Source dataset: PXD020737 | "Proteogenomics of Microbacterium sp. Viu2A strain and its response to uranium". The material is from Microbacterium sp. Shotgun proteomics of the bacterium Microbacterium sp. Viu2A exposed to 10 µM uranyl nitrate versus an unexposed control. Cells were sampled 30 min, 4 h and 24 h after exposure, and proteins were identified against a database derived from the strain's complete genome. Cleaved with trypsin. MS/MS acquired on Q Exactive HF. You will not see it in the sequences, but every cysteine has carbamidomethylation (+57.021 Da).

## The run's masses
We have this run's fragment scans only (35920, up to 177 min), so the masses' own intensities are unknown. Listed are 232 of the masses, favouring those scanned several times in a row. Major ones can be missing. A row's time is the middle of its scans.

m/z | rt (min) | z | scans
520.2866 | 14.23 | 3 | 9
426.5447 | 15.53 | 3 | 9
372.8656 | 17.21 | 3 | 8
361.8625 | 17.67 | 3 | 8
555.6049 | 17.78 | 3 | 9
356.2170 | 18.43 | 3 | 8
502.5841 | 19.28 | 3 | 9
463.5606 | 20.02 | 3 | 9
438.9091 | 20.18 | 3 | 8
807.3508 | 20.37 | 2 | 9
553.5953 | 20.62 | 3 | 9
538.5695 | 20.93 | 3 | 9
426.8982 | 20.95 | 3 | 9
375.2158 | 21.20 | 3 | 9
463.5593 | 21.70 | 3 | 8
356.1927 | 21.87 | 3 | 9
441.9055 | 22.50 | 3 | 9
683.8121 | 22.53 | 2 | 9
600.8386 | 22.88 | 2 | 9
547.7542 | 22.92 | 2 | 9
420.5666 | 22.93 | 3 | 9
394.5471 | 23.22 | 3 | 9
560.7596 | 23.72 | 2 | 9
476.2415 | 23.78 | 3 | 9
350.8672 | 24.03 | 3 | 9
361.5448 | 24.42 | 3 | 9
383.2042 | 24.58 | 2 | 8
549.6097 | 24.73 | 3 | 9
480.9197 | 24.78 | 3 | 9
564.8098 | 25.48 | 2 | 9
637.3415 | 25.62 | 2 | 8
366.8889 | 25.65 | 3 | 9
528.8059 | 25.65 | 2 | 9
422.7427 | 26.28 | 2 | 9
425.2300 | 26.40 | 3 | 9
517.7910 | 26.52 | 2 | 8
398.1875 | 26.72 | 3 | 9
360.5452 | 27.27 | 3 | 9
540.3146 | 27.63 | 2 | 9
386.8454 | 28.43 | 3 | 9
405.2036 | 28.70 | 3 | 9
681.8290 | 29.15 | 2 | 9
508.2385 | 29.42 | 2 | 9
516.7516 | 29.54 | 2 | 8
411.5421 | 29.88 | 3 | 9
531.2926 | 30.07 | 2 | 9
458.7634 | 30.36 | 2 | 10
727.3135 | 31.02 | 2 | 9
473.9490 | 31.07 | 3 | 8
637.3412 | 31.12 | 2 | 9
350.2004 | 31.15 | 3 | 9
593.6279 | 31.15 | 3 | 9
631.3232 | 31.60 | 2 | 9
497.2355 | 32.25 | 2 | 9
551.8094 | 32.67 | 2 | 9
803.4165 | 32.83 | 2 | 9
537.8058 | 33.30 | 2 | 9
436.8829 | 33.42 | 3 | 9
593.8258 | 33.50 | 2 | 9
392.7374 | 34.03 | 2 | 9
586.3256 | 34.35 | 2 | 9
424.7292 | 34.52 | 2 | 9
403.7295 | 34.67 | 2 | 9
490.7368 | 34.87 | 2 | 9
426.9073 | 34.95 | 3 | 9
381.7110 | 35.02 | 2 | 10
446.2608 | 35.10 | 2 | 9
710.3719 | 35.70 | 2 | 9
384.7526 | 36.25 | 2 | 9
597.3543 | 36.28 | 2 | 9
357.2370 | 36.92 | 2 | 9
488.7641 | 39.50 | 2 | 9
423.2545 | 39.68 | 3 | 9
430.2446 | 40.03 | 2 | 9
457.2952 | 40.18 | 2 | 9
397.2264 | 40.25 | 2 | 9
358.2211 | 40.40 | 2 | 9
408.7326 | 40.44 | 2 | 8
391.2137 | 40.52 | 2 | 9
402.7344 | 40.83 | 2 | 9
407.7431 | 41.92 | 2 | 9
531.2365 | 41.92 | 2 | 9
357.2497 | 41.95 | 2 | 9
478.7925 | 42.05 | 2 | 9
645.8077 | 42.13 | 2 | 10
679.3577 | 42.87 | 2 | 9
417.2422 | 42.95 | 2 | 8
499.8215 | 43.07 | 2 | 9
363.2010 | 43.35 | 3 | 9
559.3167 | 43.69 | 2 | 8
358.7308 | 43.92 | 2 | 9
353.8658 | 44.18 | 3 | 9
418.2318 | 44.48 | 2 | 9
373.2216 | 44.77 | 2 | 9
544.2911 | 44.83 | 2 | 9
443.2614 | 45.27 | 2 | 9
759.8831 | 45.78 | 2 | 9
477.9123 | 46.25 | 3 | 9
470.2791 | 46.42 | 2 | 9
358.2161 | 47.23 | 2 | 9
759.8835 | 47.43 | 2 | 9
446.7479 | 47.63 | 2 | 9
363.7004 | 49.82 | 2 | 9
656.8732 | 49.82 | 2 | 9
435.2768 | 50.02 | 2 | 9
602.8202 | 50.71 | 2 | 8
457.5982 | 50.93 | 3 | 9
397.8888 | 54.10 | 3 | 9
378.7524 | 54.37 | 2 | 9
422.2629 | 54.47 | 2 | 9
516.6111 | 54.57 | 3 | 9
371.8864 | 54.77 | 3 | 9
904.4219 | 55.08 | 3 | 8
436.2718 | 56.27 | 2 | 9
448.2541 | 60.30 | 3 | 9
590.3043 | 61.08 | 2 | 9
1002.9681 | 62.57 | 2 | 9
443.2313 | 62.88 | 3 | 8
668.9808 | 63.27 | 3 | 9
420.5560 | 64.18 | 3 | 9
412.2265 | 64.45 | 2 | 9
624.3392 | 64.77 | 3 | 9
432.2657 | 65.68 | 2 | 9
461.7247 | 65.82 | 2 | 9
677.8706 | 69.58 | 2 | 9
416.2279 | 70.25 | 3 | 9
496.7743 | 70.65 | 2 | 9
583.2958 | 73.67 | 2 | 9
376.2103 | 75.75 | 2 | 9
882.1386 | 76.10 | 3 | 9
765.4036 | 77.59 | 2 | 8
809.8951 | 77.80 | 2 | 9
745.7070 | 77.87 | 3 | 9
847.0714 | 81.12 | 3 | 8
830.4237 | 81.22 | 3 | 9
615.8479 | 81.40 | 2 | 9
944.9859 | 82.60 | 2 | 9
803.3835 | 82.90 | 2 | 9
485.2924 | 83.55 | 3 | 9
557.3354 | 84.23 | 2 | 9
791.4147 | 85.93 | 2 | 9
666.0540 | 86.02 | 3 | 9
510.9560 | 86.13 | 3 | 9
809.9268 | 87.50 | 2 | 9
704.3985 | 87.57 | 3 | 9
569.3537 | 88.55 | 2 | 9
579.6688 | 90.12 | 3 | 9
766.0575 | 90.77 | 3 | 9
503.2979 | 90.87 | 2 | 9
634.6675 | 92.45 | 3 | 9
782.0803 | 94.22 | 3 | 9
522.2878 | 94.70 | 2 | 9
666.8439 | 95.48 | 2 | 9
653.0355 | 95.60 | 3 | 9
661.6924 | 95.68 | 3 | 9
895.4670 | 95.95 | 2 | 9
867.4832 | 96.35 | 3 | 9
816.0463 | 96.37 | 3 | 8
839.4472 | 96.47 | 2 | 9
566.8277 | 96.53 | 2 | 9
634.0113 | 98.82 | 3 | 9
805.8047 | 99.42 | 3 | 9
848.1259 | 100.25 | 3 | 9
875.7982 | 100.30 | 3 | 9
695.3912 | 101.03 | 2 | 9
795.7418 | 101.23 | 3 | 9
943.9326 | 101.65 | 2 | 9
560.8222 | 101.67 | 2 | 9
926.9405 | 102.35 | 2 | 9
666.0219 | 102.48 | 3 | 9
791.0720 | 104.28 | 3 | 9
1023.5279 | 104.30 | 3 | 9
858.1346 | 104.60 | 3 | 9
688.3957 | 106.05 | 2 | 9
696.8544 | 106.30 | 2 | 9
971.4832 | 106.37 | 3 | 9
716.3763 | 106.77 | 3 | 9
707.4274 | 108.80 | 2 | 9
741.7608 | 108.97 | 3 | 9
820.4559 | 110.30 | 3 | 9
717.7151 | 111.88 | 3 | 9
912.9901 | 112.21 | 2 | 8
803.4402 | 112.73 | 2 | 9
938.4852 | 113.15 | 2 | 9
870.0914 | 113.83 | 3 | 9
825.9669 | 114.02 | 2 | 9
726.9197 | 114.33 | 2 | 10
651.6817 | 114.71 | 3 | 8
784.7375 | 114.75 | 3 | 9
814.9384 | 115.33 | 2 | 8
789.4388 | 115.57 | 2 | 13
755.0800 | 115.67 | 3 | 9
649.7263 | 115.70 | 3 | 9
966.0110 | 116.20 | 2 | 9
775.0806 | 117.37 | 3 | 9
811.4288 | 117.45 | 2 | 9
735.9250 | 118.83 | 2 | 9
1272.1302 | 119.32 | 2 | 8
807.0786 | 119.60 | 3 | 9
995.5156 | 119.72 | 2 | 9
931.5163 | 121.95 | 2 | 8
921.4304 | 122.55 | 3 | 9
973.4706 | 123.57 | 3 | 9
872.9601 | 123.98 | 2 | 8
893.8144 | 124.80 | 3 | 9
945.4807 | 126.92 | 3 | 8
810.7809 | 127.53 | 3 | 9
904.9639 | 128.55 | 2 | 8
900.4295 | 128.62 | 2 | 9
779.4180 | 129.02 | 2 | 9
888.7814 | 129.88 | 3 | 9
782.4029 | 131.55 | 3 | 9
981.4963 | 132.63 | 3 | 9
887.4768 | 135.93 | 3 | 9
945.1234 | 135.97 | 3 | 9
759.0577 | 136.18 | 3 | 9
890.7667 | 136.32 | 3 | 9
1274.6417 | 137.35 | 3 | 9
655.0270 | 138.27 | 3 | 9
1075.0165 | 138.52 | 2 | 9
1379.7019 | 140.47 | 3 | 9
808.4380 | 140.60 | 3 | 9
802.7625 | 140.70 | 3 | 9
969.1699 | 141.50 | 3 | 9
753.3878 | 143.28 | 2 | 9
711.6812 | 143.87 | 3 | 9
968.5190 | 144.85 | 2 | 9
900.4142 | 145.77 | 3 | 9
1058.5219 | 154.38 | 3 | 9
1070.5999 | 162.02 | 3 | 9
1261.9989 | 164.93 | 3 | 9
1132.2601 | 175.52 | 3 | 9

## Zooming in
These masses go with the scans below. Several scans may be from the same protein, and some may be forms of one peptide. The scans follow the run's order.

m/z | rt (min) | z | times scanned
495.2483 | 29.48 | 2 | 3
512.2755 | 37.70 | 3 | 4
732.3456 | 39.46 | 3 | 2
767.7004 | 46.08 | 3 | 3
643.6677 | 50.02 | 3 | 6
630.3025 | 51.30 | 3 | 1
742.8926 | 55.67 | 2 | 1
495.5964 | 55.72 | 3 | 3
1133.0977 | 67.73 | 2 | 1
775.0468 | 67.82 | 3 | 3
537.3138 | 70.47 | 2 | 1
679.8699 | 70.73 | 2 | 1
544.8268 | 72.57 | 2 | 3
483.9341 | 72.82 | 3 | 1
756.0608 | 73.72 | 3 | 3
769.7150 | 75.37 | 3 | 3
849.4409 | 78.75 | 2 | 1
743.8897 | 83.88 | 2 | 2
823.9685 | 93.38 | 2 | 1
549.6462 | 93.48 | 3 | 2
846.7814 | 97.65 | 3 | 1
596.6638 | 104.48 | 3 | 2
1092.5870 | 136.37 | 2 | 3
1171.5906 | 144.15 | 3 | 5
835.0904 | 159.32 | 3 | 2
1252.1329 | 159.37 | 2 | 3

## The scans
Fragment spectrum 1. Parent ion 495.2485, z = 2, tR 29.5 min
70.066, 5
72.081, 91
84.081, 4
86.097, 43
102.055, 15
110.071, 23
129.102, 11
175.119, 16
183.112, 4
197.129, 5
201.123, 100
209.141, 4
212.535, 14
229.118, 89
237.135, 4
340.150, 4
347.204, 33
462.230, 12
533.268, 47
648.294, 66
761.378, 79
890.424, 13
Annotation:
- imm(V), 72.081
- imm(L/I), 86.097
- imm(E), 102.055
- y1, 175.119
- a2, 201.123
- b2, 229.118
- y3, 347.204
- y4, 462.230
- y5, 533.268
- y6, 648.294
- y7, 761.378
- y8, 890.424
ID: VEIDADTAR (prob. 99%)
Protein: Probable transcriptional regulatory protein F6W70_08635 (F6W70_08635, A0A4Y4BB00, Microbacterium maritypicum)

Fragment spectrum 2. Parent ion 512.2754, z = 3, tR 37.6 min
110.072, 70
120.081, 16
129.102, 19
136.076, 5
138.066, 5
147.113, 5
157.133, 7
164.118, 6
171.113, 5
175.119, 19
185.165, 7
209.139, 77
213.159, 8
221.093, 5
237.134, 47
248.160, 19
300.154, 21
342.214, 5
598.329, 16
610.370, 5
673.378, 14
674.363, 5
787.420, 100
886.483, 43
Annotation: -
ID: no reliable match

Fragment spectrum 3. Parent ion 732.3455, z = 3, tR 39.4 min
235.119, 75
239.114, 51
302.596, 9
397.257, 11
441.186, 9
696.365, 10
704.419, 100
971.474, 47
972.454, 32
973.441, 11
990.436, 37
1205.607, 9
Annotation:
- int(PH), 235.119
- b2, 239.114
- y3, 397.257
- b4, 441.186
- y6, 696.365
- y9, 971.474
- b9, 990.436
- y11, 1205.607
ID: HTMAYLTGDPHSSTPSDHIK (prob. 90%)
Protein: Succinate dehydrogenase flavoprotein subunit (sdhA, A0A4Y4B7Z2, Microbacterium maritypicum)

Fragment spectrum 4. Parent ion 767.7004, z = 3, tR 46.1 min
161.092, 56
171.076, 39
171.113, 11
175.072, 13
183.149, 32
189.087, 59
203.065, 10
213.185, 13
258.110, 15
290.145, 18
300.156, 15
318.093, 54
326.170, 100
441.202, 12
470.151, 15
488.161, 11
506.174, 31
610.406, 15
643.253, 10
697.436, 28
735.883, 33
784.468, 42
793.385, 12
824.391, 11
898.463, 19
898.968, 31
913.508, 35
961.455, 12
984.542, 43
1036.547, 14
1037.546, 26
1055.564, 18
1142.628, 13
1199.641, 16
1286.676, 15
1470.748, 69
Annotation: -
ID: no reliable match

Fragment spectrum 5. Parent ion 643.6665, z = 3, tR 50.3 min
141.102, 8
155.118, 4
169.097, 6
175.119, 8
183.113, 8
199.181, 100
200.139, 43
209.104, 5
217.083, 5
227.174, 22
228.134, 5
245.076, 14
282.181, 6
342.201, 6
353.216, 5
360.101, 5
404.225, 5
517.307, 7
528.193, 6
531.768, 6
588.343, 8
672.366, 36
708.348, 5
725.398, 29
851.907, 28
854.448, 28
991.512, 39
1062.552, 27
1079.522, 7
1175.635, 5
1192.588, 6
Annotation:
- int(PA-CO), 141.102
- int(PA), 169.097
- y1, 175.119
- a2, 199.181
- int(AH), 209.104
- int(DE-CO), 217.083
- b2, 227.174
- int(DE), 245.076
- int(PAL), 282.181
- b3, 342.201
- int(PALA), 353.216
- int(DED), 360.101
- y4, 404.225
- y5, 517.307
- y10^2, 531.768
- y6, 588.343
- y13^2, 672.366
- y7, 725.398
- y16^2, 851.907
- y8, 854.448
- y9, 991.512
- y10, 1062.552
- y11, 1175.635
ID: LIDEDPALAHEHALAASR (prob. 99%)
Protein: Primosomal protein (PWF71_06030, A0AAJ5VDH8, Microbacterium maritypicum)

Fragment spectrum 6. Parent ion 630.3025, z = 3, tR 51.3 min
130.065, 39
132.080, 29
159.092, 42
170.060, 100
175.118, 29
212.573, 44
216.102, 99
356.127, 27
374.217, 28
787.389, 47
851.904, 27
Annotation:
- imm(W), 159.092
- y1, 175.118
- y3, 374.217
- y15^2, 787.389
- y16^2, 851.904
ID: WEGYAGVAPTPDRDQAR (prob. 90%)
Protein: UPF0256 protein (MLI01_14770, A0A4Y4B787, Microbacterium maritypicum)

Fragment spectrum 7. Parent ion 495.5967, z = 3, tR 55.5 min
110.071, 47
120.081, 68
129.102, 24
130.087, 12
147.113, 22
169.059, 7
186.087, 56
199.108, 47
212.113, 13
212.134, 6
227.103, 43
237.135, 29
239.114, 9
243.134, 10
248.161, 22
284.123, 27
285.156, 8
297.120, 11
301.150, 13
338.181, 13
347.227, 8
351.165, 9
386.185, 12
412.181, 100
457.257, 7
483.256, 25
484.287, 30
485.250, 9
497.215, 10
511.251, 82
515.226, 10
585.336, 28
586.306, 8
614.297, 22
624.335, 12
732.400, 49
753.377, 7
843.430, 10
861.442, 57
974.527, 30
Annotation:
- imm(H), 110.071
- imm(F), 120.081
- y1-H2O, 129.102
- y1-NH3, 130.087
- y1, 147.113
- int(GQ), 186.087
- a2, 199.108
- b2, 227.103
- int(HV), 237.135
- int(TH), 239.114
- int(LE), 243.134
- y2, 248.161
- b3, 284.123
- int(GQV), 285.156
- int(THV), 338.181
- y3, 347.227
- int(FTH), 386.185
- b4, 412.181
- a5, 483.256
- y4, 484.287
- int(FTHV), 485.250
- b5, 511.251
- int(EFTH), 515.226
- y5, 585.336
- b6, 624.335
- y6, 732.400
- b7, 753.377
- y7-H2O, 843.430
- y7, 861.442
- y8, 974.527
ID: PEGQVLEFTHVTK (prob. 99%)
Protein: ATP-binding cassette domain-containing protein (PWF71_15430, A0AAJ6AMQ3, Microbacterium maritypicum)

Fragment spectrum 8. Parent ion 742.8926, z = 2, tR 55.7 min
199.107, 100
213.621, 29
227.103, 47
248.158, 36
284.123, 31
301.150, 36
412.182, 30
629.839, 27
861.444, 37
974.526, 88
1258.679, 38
The same neutral mass as scan 7, in a different charge state and at about the same time. The peaks in common include scan 7's b2, b3, b4, y2, y7 and y8.
Annotation:
- a2, 199.107
- b2, 227.103
- y2, 248.158
- b3, 284.123
- b4, 412.182
- y11^2, 629.839
- y7, 861.444
- y8, 974.526
- y11, 1258.679
ID: PEGQVLEFTHVTK (prob. 99%)
Protein: ATP-binding cassette domain-containing protein (PWF71_15430, A0AAJ6AMQ3, Microbacterium maritypicum)

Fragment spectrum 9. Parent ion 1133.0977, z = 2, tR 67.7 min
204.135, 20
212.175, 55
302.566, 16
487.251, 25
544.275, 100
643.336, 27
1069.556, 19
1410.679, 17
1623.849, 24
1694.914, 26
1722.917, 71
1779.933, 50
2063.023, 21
Annotation:
- y2, 204.135
- y5, 487.251
- y6, 544.275
- y7, 643.336
- b11, 1069.556
- b14, 1410.679
ID: ANGSQVTVGVRPEDIVVGPADGK (prob. 90%)
Protein: Sn-glycerol-3-phosphate ABC transporter ATP-binding protein UgpC (ugpC, A0ACD4B422, Microbacterium maritypicum)

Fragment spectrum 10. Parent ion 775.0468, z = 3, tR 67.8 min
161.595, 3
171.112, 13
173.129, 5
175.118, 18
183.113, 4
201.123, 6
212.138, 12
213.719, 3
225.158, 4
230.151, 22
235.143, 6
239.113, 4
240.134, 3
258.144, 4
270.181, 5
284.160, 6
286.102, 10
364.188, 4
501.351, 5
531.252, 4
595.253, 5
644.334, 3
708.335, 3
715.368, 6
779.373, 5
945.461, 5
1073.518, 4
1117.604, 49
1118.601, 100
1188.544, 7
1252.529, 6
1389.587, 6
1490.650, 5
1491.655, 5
Annotation:
- b2, 171.112
- y1, 175.118
- b3, 270.181
- y5-CH4SO, 531.252
- y5, 595.253
- y6-CH4SO, 644.334
- y6, 708.335
- y7-CH4SO, 715.368
- y7, 779.373
- y9-CH4SO, 945.461
- y10-CH4SO, 1073.518
- y11-CH4SO, 1188.544
- y11, 1252.529
- y12, 1389.587
- y13, 1490.650
- y13 iso1, 1491.655
ID: LGVTTVYVTHDQTEALTM(+15.99)GDR (prob. 90%)
Protein: Sn-glycerol-3-phosphate ABC transporter ATP-binding protein UgpC (ugpC, A0ACD4B422, Microbacterium maritypicum)

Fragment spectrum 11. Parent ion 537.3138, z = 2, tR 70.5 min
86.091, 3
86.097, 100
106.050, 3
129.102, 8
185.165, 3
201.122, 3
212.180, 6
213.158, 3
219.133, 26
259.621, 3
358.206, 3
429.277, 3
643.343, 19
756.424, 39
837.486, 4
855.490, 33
Annotation:
- imm(L/I), 86.097
- y1, 106.050
- int(LV-CO), 185.165
- y2-H2O, 201.122
- int(LV), 213.158
- y2, 219.133
- b3, 358.206
- b6, 643.343
- b7, 756.424
- b8-H2O, 837.486
- b8, 855.490
ID: KQTN(+0.98)GLLVLS (prob. 95%)
Protein: Superoxide dismutase (NMQ05_07460, A0ACD4B9N3, Microbacterium maritypicum)

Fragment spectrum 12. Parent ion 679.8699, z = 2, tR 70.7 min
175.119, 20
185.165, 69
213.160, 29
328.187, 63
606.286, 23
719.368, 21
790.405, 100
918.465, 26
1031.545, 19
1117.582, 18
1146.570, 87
Annotation:
- y1, 175.119
- a2, 185.165
- b2, 213.160
- b3, 328.187
- y5, 606.286
- y6, 719.368
- y7, 790.405
- y8, 918.465
- y9, 1031.545
- y10, 1146.570
ID: LVDLQALSSEQR (prob. 99%)
Protein: Asparagine synthase (MLI01_29660, A0A4Y4B8D4, Microbacterium maritypicum)

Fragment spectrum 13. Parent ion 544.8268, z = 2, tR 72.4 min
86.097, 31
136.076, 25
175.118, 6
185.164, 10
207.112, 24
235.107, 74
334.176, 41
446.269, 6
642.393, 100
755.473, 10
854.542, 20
Annotation:
- imm(L/I), 86.097
- imm(Y), 136.076
- y1, 175.118
- a2, 207.112
- b2, 235.107
- b3, 334.176
- y4, 446.269
- y6, 642.393
- y7, 755.473
- y8, 854.542
ID: YAVIPVGITR (prob. 99%)
Protein: D-alanine--D-alanine ligase (ddl, A0A4Y4B6H3, Microbacterium maritypicum)

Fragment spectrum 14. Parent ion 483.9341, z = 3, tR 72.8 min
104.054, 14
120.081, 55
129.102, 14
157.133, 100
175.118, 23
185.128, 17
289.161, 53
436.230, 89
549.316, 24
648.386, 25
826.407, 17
Annotation:
- imm(M), 104.054
- imm(F), 120.081
- y1, 175.118
- y3, 289.161
- y4, 436.230
- y5, 549.316
- y6, 648.386
ID: MDKQTVVVLFGGR (prob. 90%)
Protein: D-alanine--D-alanine ligase (ddl, A0A4Y4B6H3, Microbacterium maritypicum)

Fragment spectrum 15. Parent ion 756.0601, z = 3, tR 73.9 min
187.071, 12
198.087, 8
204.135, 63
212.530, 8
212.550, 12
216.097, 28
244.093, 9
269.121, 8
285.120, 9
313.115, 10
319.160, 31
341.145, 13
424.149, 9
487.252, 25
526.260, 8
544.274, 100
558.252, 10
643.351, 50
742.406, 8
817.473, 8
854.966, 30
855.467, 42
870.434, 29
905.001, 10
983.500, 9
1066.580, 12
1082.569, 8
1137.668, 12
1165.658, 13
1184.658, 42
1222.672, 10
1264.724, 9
Compared with scan 9, this peptide measures about 0.98 Da heavier. Recurring here: scan 9's y2, y5, y6 and y7.
Annotation:
- b2, 187.071
- y2, 204.135
- a3, 216.097
- b3, 244.093
- b4-H2O, 313.115
- y3, 319.160
- int(GPAD), 341.145
- y5, 487.252
- y6-H2O, 526.260
- y6, 544.274
- b6, 558.252
- y7, 643.351
- y8, 742.406
- y17^2, 854.966
- y17^2 iso1, 855.467
ID: AN(+0.98)GSQVTVGVRPEDIVVGPADGK (prob. 90%)
Protein: Sn-glycerol-3-phosphate ABC transporter ATP-binding protein UgpC (ugpC, A0ACD4B422, Microbacterium maritypicum)

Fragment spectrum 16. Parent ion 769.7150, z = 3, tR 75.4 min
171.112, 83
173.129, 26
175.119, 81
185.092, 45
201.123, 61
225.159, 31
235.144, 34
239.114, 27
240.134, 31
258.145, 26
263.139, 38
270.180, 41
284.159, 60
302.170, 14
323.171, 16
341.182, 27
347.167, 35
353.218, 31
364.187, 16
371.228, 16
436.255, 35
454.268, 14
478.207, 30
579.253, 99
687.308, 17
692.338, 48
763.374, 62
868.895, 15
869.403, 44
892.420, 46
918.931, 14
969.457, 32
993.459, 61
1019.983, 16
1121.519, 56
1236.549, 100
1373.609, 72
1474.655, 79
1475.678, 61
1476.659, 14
Relative to scan 10, the neutral mass is about 16.00 Da lighter. Recurring here: scan 10's b2, b3 and y1. Shifted by that mass: scan 10's y5 to 579.253, y6 to 692.338, y7 to 763.374, y11 to 1236.549, y12 to 1373.609.
Annotation:
- b2, 171.112
- int(VT-CO), 173.129
- y1, 175.119
- int(VT), 201.123
- int(VY-CO), 235.144
- int(TH), 239.114
- int(GVT-H2O), 240.134
- int(GVT), 258.145
- int(VY), 263.139
- b3, 270.180
- int(VTT-H2O), 284.159
- int(VTT), 302.170
- y3, 347.167
- b4-H2O, 353.218
- int(TVY), 364.187
- b4, 371.228
- b5-H2O, 454.268
- y4, 478.207
- y5, 579.253
- y12^2, 687.308
- y6, 692.338
- y7, 763.374
- y15^2, 868.895
- y8, 892.420
- y9, 993.459
- y10, 1121.519
- y11, 1236.549
- y12, 1373.609
- y13, 1474.655
ID: LGVTTVYVTHDQTEALTMGDR (prob. 99%)
Protein: Sn-glycerol-3-phosphate ABC transporter ATP-binding protein UgpC (ugpC, A0ACD4B422, Microbacterium maritypicum)

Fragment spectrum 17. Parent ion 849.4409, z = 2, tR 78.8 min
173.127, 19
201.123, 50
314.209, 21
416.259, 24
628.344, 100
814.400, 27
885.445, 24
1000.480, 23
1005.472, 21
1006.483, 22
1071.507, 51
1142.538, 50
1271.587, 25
Annotation:
- a2, 173.127
- b2, 201.123
- b3, 314.209
- y4, 416.259
- y6, 628.344
- y8, 814.400
- y9, 885.445
- y10, 1000.480
- y11, 1071.507
- y12, 1142.538
- y13, 1271.587
ID: TVLLEAADAADPDAAVR (prob. 99%)
Protein: Bifunctional [glutamine synthetase] adenylyltransferase/[glutamine synthetase]-adenylyl-L-tyrosine phosphorylase (F6W70_08990, A0AAD4A0E2, Microbacterium maritypicum)

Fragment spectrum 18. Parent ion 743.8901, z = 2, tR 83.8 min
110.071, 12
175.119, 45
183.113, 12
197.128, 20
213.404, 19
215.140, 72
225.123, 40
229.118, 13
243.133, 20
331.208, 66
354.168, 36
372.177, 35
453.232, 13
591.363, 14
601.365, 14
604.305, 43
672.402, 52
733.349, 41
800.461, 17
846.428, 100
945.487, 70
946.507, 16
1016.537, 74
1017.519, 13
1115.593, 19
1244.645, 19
Annotation:
- y1, 175.119
- a2, 215.140
- b2-H2O, 225.123
- int(EV), 229.118
- b2, 243.133
- y3, 331.208
- b3-H2O, 354.168
- b3, 372.177
- b4-H2O, 453.232
- y6, 604.305
- y7, 733.349
- y8, 846.428
- y9, 945.487
- y10, 1016.537
- y11, 1115.593
- y12, 1244.645
ID: EIEVAVLESADGVR (prob. 99%)
Protein: D-alanine--D-alanine ligase (ddl, A0A4Y4B6H3, Microbacterium maritypicum)

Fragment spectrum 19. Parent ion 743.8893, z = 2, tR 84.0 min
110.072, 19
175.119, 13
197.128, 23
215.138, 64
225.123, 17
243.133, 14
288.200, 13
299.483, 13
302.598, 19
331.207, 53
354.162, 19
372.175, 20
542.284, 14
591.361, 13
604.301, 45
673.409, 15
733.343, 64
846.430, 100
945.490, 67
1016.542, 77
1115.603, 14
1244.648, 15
Same precursor as scan 18 and at about the same time. The peaks in common include that scan's y3, y6, y7, y8, y9, y10, y11 and y12.
Annotation:
- y1, 175.119
- a2, 215.138
- b2-H2O, 225.123
- b2, 243.133
- y3, 331.207
- b3-H2O, 354.162
- b3, 372.175
- b5, 542.284
- y6, 604.301
- y7, 733.343
- y8, 846.430
- y9, 945.490
- y10, 1016.542
- y11, 1115.603
- y12, 1244.648
ID: EIEVAVLESADGVR (prob. 99%)
Protein: D-alanine--D-alanine ligase (ddl, A0A4Y4B6H3, Microbacterium maritypicum)

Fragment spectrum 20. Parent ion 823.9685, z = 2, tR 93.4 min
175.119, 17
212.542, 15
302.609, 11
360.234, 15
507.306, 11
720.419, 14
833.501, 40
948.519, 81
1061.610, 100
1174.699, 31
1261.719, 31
Annotation:
- y1, 175.119
- y3, 360.234
- y4, 507.306
- y6, 720.419
- y7, 833.501
- y8, 948.519
- y9, 1061.610
- y10, 1174.699
- y11, 1261.719
ID: LGTNSLLDINVFGKR (prob. 99%)
Protein: Succinate dehydrogenase flavoprotein subunit (sdhA, A0A4Y4B7Z2, Microbacterium maritypicum)

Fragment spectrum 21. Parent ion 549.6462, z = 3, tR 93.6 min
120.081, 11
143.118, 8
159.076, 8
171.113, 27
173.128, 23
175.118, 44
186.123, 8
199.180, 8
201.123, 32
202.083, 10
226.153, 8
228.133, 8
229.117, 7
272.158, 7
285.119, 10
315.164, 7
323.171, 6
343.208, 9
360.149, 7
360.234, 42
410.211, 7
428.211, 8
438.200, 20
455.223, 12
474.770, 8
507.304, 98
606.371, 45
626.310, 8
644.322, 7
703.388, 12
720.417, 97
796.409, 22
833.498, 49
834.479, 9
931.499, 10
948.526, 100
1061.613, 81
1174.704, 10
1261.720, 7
The same neutral mass as scan 20, at another charge and at about the same time. Recurring here: that scan's y3, y4, y6, y7, y8, y9, y10 and y11.
Annotation:
- imm(F), 120.081
- a2, 143.118
- int(GT), 159.076
- b2, 171.113
- int(SL-CO), 173.128
- y1, 175.118
- int(GK), 186.123
- int(SL), 201.123
- int(NS), 202.083
- int(IN), 228.133
- int(LD), 229.117
- b3, 272.158
- int(NSL), 315.164
- y3-NH3, 343.208
- int(GTNS), 360.149
- y3, 360.234
- b5-H2O, 455.223
- y8^2, 474.770
- y4, 507.304
- y5, 606.371
- y6-NH3, 703.388
- y6, 720.417
- b8-H2O, 796.409
- y7, 833.498
- y8-NH3, 931.499
- y8, 948.526
- y9, 1061.613
- y10, 1174.704
- y11, 1261.720
ID: LGTNSLLDINVFGKR (prob. 99%)
Protein: Succinate dehydrogenase flavoprotein subunit (sdhA, A0A4Y4B7Z2, Microbacterium maritypicum)

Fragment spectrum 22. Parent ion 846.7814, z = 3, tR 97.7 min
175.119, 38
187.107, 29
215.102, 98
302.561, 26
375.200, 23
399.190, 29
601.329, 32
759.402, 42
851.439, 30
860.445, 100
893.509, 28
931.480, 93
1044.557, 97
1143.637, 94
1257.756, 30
Annotation:
- y1, 175.119
- a2, 187.107
- b2, 215.102
- b4-H2O, 399.190
- y5, 601.329
- y7, 759.402
- y8, 860.445
- y9, 931.480
- y10, 1044.557
- y11, 1143.637
ID: VDTTQGPLFADHIVLATGTPITDR (prob. 90%)
Protein: FAD-dependent oxidoreductase (MLI01_15730, A0A4Y4B4L3, Microbacterium maritypicum)

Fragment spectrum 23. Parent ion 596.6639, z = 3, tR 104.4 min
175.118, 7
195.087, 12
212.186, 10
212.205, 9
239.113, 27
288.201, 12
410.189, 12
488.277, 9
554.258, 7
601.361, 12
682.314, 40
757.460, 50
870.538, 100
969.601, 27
Annotation:
- y1, 175.118
- b2, 239.113
- y2, 288.201
- b7^2, 410.189
- y4, 488.277
- b5, 554.258
- y5, 601.361
- b6, 682.314
- y7, 757.460
- y8, 870.538
- y9, 969.601
ID: THDSLQHVLGVIAELR (prob. 99%)
Protein: Succinate dehydrogenase flavoprotein subunit (sdhA, A0A4Y4B7Z2, Microbacterium maritypicum)

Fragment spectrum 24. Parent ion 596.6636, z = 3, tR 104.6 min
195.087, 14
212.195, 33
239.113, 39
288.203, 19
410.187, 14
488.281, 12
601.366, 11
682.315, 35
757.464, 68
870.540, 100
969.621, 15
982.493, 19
The same precursor as scan 23 and at about the same time. The peaks in common include that scan's b2, b6, b7^2, y2, y4, y5, y7 and y8.
Annotation:
- b2, 239.113
- y2, 288.203
- b7^2, 410.187
- y4, 488.281
- y5, 601.366
- b6, 682.315
- y7, 757.464
- y8, 870.540
ID: THDSLQHVLGVIAELR (prob. 99%)
Protein: Succinate dehydrogenase flavoprotein subunit (sdhA, A0A4Y4B7Z2, Microbacterium maritypicum)

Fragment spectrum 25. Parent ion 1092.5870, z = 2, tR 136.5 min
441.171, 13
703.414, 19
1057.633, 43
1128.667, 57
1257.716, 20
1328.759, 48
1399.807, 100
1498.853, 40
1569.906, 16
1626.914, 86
Annotation:
- b6-H2O, 441.171
- y6, 703.414
- y10, 1057.633
- y11, 1128.667
- y12, 1257.716
- y13, 1328.759
- y14, 1399.807
- y15, 1498.853
- y16, 1569.906
- y17, 1626.914
ID: GGDAGTVGAVAAEAGIALSTLVQR (prob. 90%)
Protein: ATP-binding cassette domain-containing protein (PWF71_15430, A0AAJ6AMQ3, Microbacterium maritypicum)

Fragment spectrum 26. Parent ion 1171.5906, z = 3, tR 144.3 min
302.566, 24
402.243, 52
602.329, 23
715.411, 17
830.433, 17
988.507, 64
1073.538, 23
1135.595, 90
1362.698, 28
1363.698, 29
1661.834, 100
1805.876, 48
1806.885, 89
Annotation:
- y4, 402.243
- y6, 602.329
- y7, 715.411
- y8, 830.433
- y10, 988.507
- b9, 1073.538
- y11, 1135.595
- y13, 1362.698
- y13 iso1, 1363.698
- y16, 1661.834
- y18, 1805.876
- y18 iso1, 1806.885
ID: DLYEKPNNVFVAGFIGSPAMNLFSADLAEGGIR (prob. 90%)
Protein: Sn-glycerol-3-phosphate ABC transporter ATP-binding protein UgpC (ugpC, A0ACD4B422, Microbacterium maritypicum)

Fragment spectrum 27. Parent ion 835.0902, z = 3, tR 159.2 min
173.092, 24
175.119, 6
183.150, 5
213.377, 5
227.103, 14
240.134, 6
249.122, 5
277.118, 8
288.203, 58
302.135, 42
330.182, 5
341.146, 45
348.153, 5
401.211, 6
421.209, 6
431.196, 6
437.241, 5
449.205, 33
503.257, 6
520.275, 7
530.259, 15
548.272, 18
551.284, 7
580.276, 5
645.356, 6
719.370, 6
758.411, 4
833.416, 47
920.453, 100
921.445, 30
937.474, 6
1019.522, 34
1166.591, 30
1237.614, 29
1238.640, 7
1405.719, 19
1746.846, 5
Annotation:
- b2, 173.092
- y1, 175.119
- int(PE), 227.103
- int(PAA), 240.134
- int(EF-CO), 249.122
- int(EF), 277.118
- y2, 288.203
- b3, 302.135
- int(PEN), 341.146
- int(AEF), 348.153
- a4, 421.209
- b4-H2O, 431.196
- int(PLPE), 437.241
- b4, 449.205
- a5, 520.275
- b5-H2O, 530.259
- b5, 548.272
- int(PLPEN), 551.284
- int(PENPAA), 580.276
- y5, 645.356
- b7, 758.411
- y7, 833.416
- y8, 920.453
- y9, 1019.522
- y10, 1166.591
- y11, 1237.614
- y13, 1405.719
ID: TAEFVPLPENPAAFVSGMLEDLR (prob. 99%)
Protein: Succinate dehydrogenase flavoprotein subunit (sdhA, A0A4Y4B7Z2, Microbacterium maritypicum)

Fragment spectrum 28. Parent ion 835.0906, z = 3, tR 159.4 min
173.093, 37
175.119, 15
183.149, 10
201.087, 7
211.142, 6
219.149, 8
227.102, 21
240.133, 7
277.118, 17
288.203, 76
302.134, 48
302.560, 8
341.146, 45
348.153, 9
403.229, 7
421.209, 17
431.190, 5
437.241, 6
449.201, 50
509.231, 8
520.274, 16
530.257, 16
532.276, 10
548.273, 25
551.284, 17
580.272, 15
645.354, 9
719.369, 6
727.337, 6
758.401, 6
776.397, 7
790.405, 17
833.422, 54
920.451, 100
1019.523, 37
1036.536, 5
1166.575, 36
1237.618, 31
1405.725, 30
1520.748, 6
Same precursor as scan 27 and at about the same time. The peaks in common include scan 27's y2, y5, y7, y8, y9, y10, y11 and y13.
Annotation:
- b2, 173.093
- y1, 175.119
- int(PL-CO), 183.149
- int(AE), 201.087
- int(PL), 211.142
- int(PE), 227.102
- int(PAA), 240.133
- int(EF), 277.118
- y2, 288.203
- b3, 302.134
- int(PEN), 341.146
- int(AEF), 348.153
- y3, 403.229
- a4, 421.209
- b4-H2O, 431.190
- int(PLPE), 437.241
- b4, 449.201
- a5, 520.274
- b5-H2O, 530.257
- y4, 532.276
- b5, 548.273
- int(PLPEN), 551.284
- int(PENPAA), 580.272
- y5, 645.354
- b7, 758.401
- y6, 776.397
- y7, 833.422
- y8, 920.451
- y9, 1019.523
- y10, 1166.575
- y11, 1237.618
- y13, 1405.725
ID: TAEFVPLPENPAAFVSGMLEDLR (prob. 99%)
Protein: Succinate dehydrogenase flavoprotein subunit (sdhA, A0A4Y4B7Z2, Microbacterium maritypicum)

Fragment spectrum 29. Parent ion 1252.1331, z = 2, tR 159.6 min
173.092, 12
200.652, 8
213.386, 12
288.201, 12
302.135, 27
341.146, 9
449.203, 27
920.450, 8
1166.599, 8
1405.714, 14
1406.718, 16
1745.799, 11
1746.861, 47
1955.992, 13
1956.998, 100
Same neutral mass as scan 28, at another charge and at about the same time. Recurring here: that scan's b2, b3, b4, y2, y8, y10 and y13.
Annotation:
- b2, 173.092
- y2, 288.201
- b3, 302.135
- int(PEN), 341.146
- b4, 449.203
- y8, 920.450
- y10, 1166.599
- y13, 1405.714
- y13 iso1, 1406.718
- y18, 1955.992
ID: TAEFVPLPENPAAFVSGMLEDLR (prob. 90%)
Protein: Succinate dehydrogenase flavoprotein subunit (sdhA, A0A4Y4B7Z2, Microbacterium maritypicum)

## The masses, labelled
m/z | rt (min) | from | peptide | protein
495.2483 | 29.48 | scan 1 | VEIDADTAR | Probable transcriptional regulatory protein F6W70_08635 (A0A4Y4BB00)
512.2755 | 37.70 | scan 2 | no label | -
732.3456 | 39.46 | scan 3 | HTMAYLTGDPHSSTPSDHIK | sdhA
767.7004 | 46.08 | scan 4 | no label | -
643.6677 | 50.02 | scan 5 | LIDEDPALAHEHALAASR | Primosomal protein (A0AAJ5VDH8)
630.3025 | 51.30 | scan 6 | WEGYAGVAPTPDRDQAR | UPF0256 protein (A0A4Y4B787)
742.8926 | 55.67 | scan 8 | PEGQVLEFTHVTK | ATP-binding cassette domain-containing protein (A0AAJ6AMQ3)
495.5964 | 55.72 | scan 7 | PEGQVLEFTHVTK | ATP-binding cassette domain-containing protein (A0AAJ6AMQ3)
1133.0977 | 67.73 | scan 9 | ANGSQVTVGVRPEDIVVGPADGK | ugpC
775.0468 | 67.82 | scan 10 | LGVTTVYVTHDQTEALTM(+15.99)GDR | ugpC
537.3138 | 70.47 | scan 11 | KQTN(+0.98)GLLVLS | Superoxide dismutase (A0ACD4B9N3)
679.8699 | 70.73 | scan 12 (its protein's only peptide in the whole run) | LVDLQALSSEQR | Asparagine synthase (A0A4Y4B8D4) (rests on one peptide)
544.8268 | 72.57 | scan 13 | YAVIPVGITR | ddl
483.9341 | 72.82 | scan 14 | MDKQTVVVLFGGR | ddl
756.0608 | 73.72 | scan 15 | AN(+0.98)GSQVTVGVRPEDIVVGPADGK | ugpC
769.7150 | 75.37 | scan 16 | LGVTTVYVTHDQTEALTMGDR | ugpC
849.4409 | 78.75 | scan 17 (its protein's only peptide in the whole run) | TVLLEAADAADPDAAVR | Bifunctional [glutamine synthetase] adenylyltransferase/[glutamine synthetase]-adenylyl-L-tyrosine phosphorylase (A0AAD4A0E2) (rests on one peptide)
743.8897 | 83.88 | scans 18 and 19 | EIEVAVLESADGVR | ddl
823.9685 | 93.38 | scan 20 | LGTNSLLDINVFGKR | sdhA
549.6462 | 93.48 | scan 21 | LGTNSLLDINVFGKR | sdhA
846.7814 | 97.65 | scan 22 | VDTTQGPLFADHIVLATGTPITDR | FAD-dependent oxidoreductase (A0A4Y4B4L3)
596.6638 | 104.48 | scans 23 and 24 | THDSLQHVLGVIAELR | sdhA
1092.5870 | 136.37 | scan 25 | GGDAGTVGAVAAEAGIALSTLVQR | ATP-binding cassette domain-containing protein (A0AAJ6AMQ3)
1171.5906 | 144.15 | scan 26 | DLYEKPNNVFVAGFIGSPAMNLFSADLAEGGIR | ugpC
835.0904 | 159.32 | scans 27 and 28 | TAEFVPLPENPAAFVSGMLEDLR | sdhA
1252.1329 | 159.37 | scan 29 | TAEFVPLPENPAAFVSGMLEDLR | sdhA

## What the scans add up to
- Scans 3, 20, 21, 23, 24, 27, 28 and 29: 4 peptides of Succinate dehydrogenase flavoprotein subunit (sdhA, A0A4Y4B7Z2, Microbacterium maritypicum). These scans cover residues 409-423, 434-456, 484-499 and 564-583 of its 608 residues.
- Scans 7, 8 and 25: 2 peptides of ATP-binding cassette domain-containing protein (PWF71_15430, A0AAJ6AMQ3, Microbacterium maritypicum). These scans cover residues 2-14 and 259-282 of its 666 residues.
- Scans 9, 10, 15, 16 and 26: 3 peptides of Sn-glycerol-3-phosphate ABC transporter ATP-binding protein UgpC (ugpC, A0ACD4B422, Microbacterium maritypicum). These scans cover residues 185-205, 222-254 and 270-292 of its 367 residues.
- Scans 13, 14, 18 and 19: 3 peptides of D-alanine--D-alanine ligase (ddl, A0A4Y4B6H3, Microbacterium maritypicum). These scans cover residues 1-13, 36-45 and 233-246 of its 360 residues.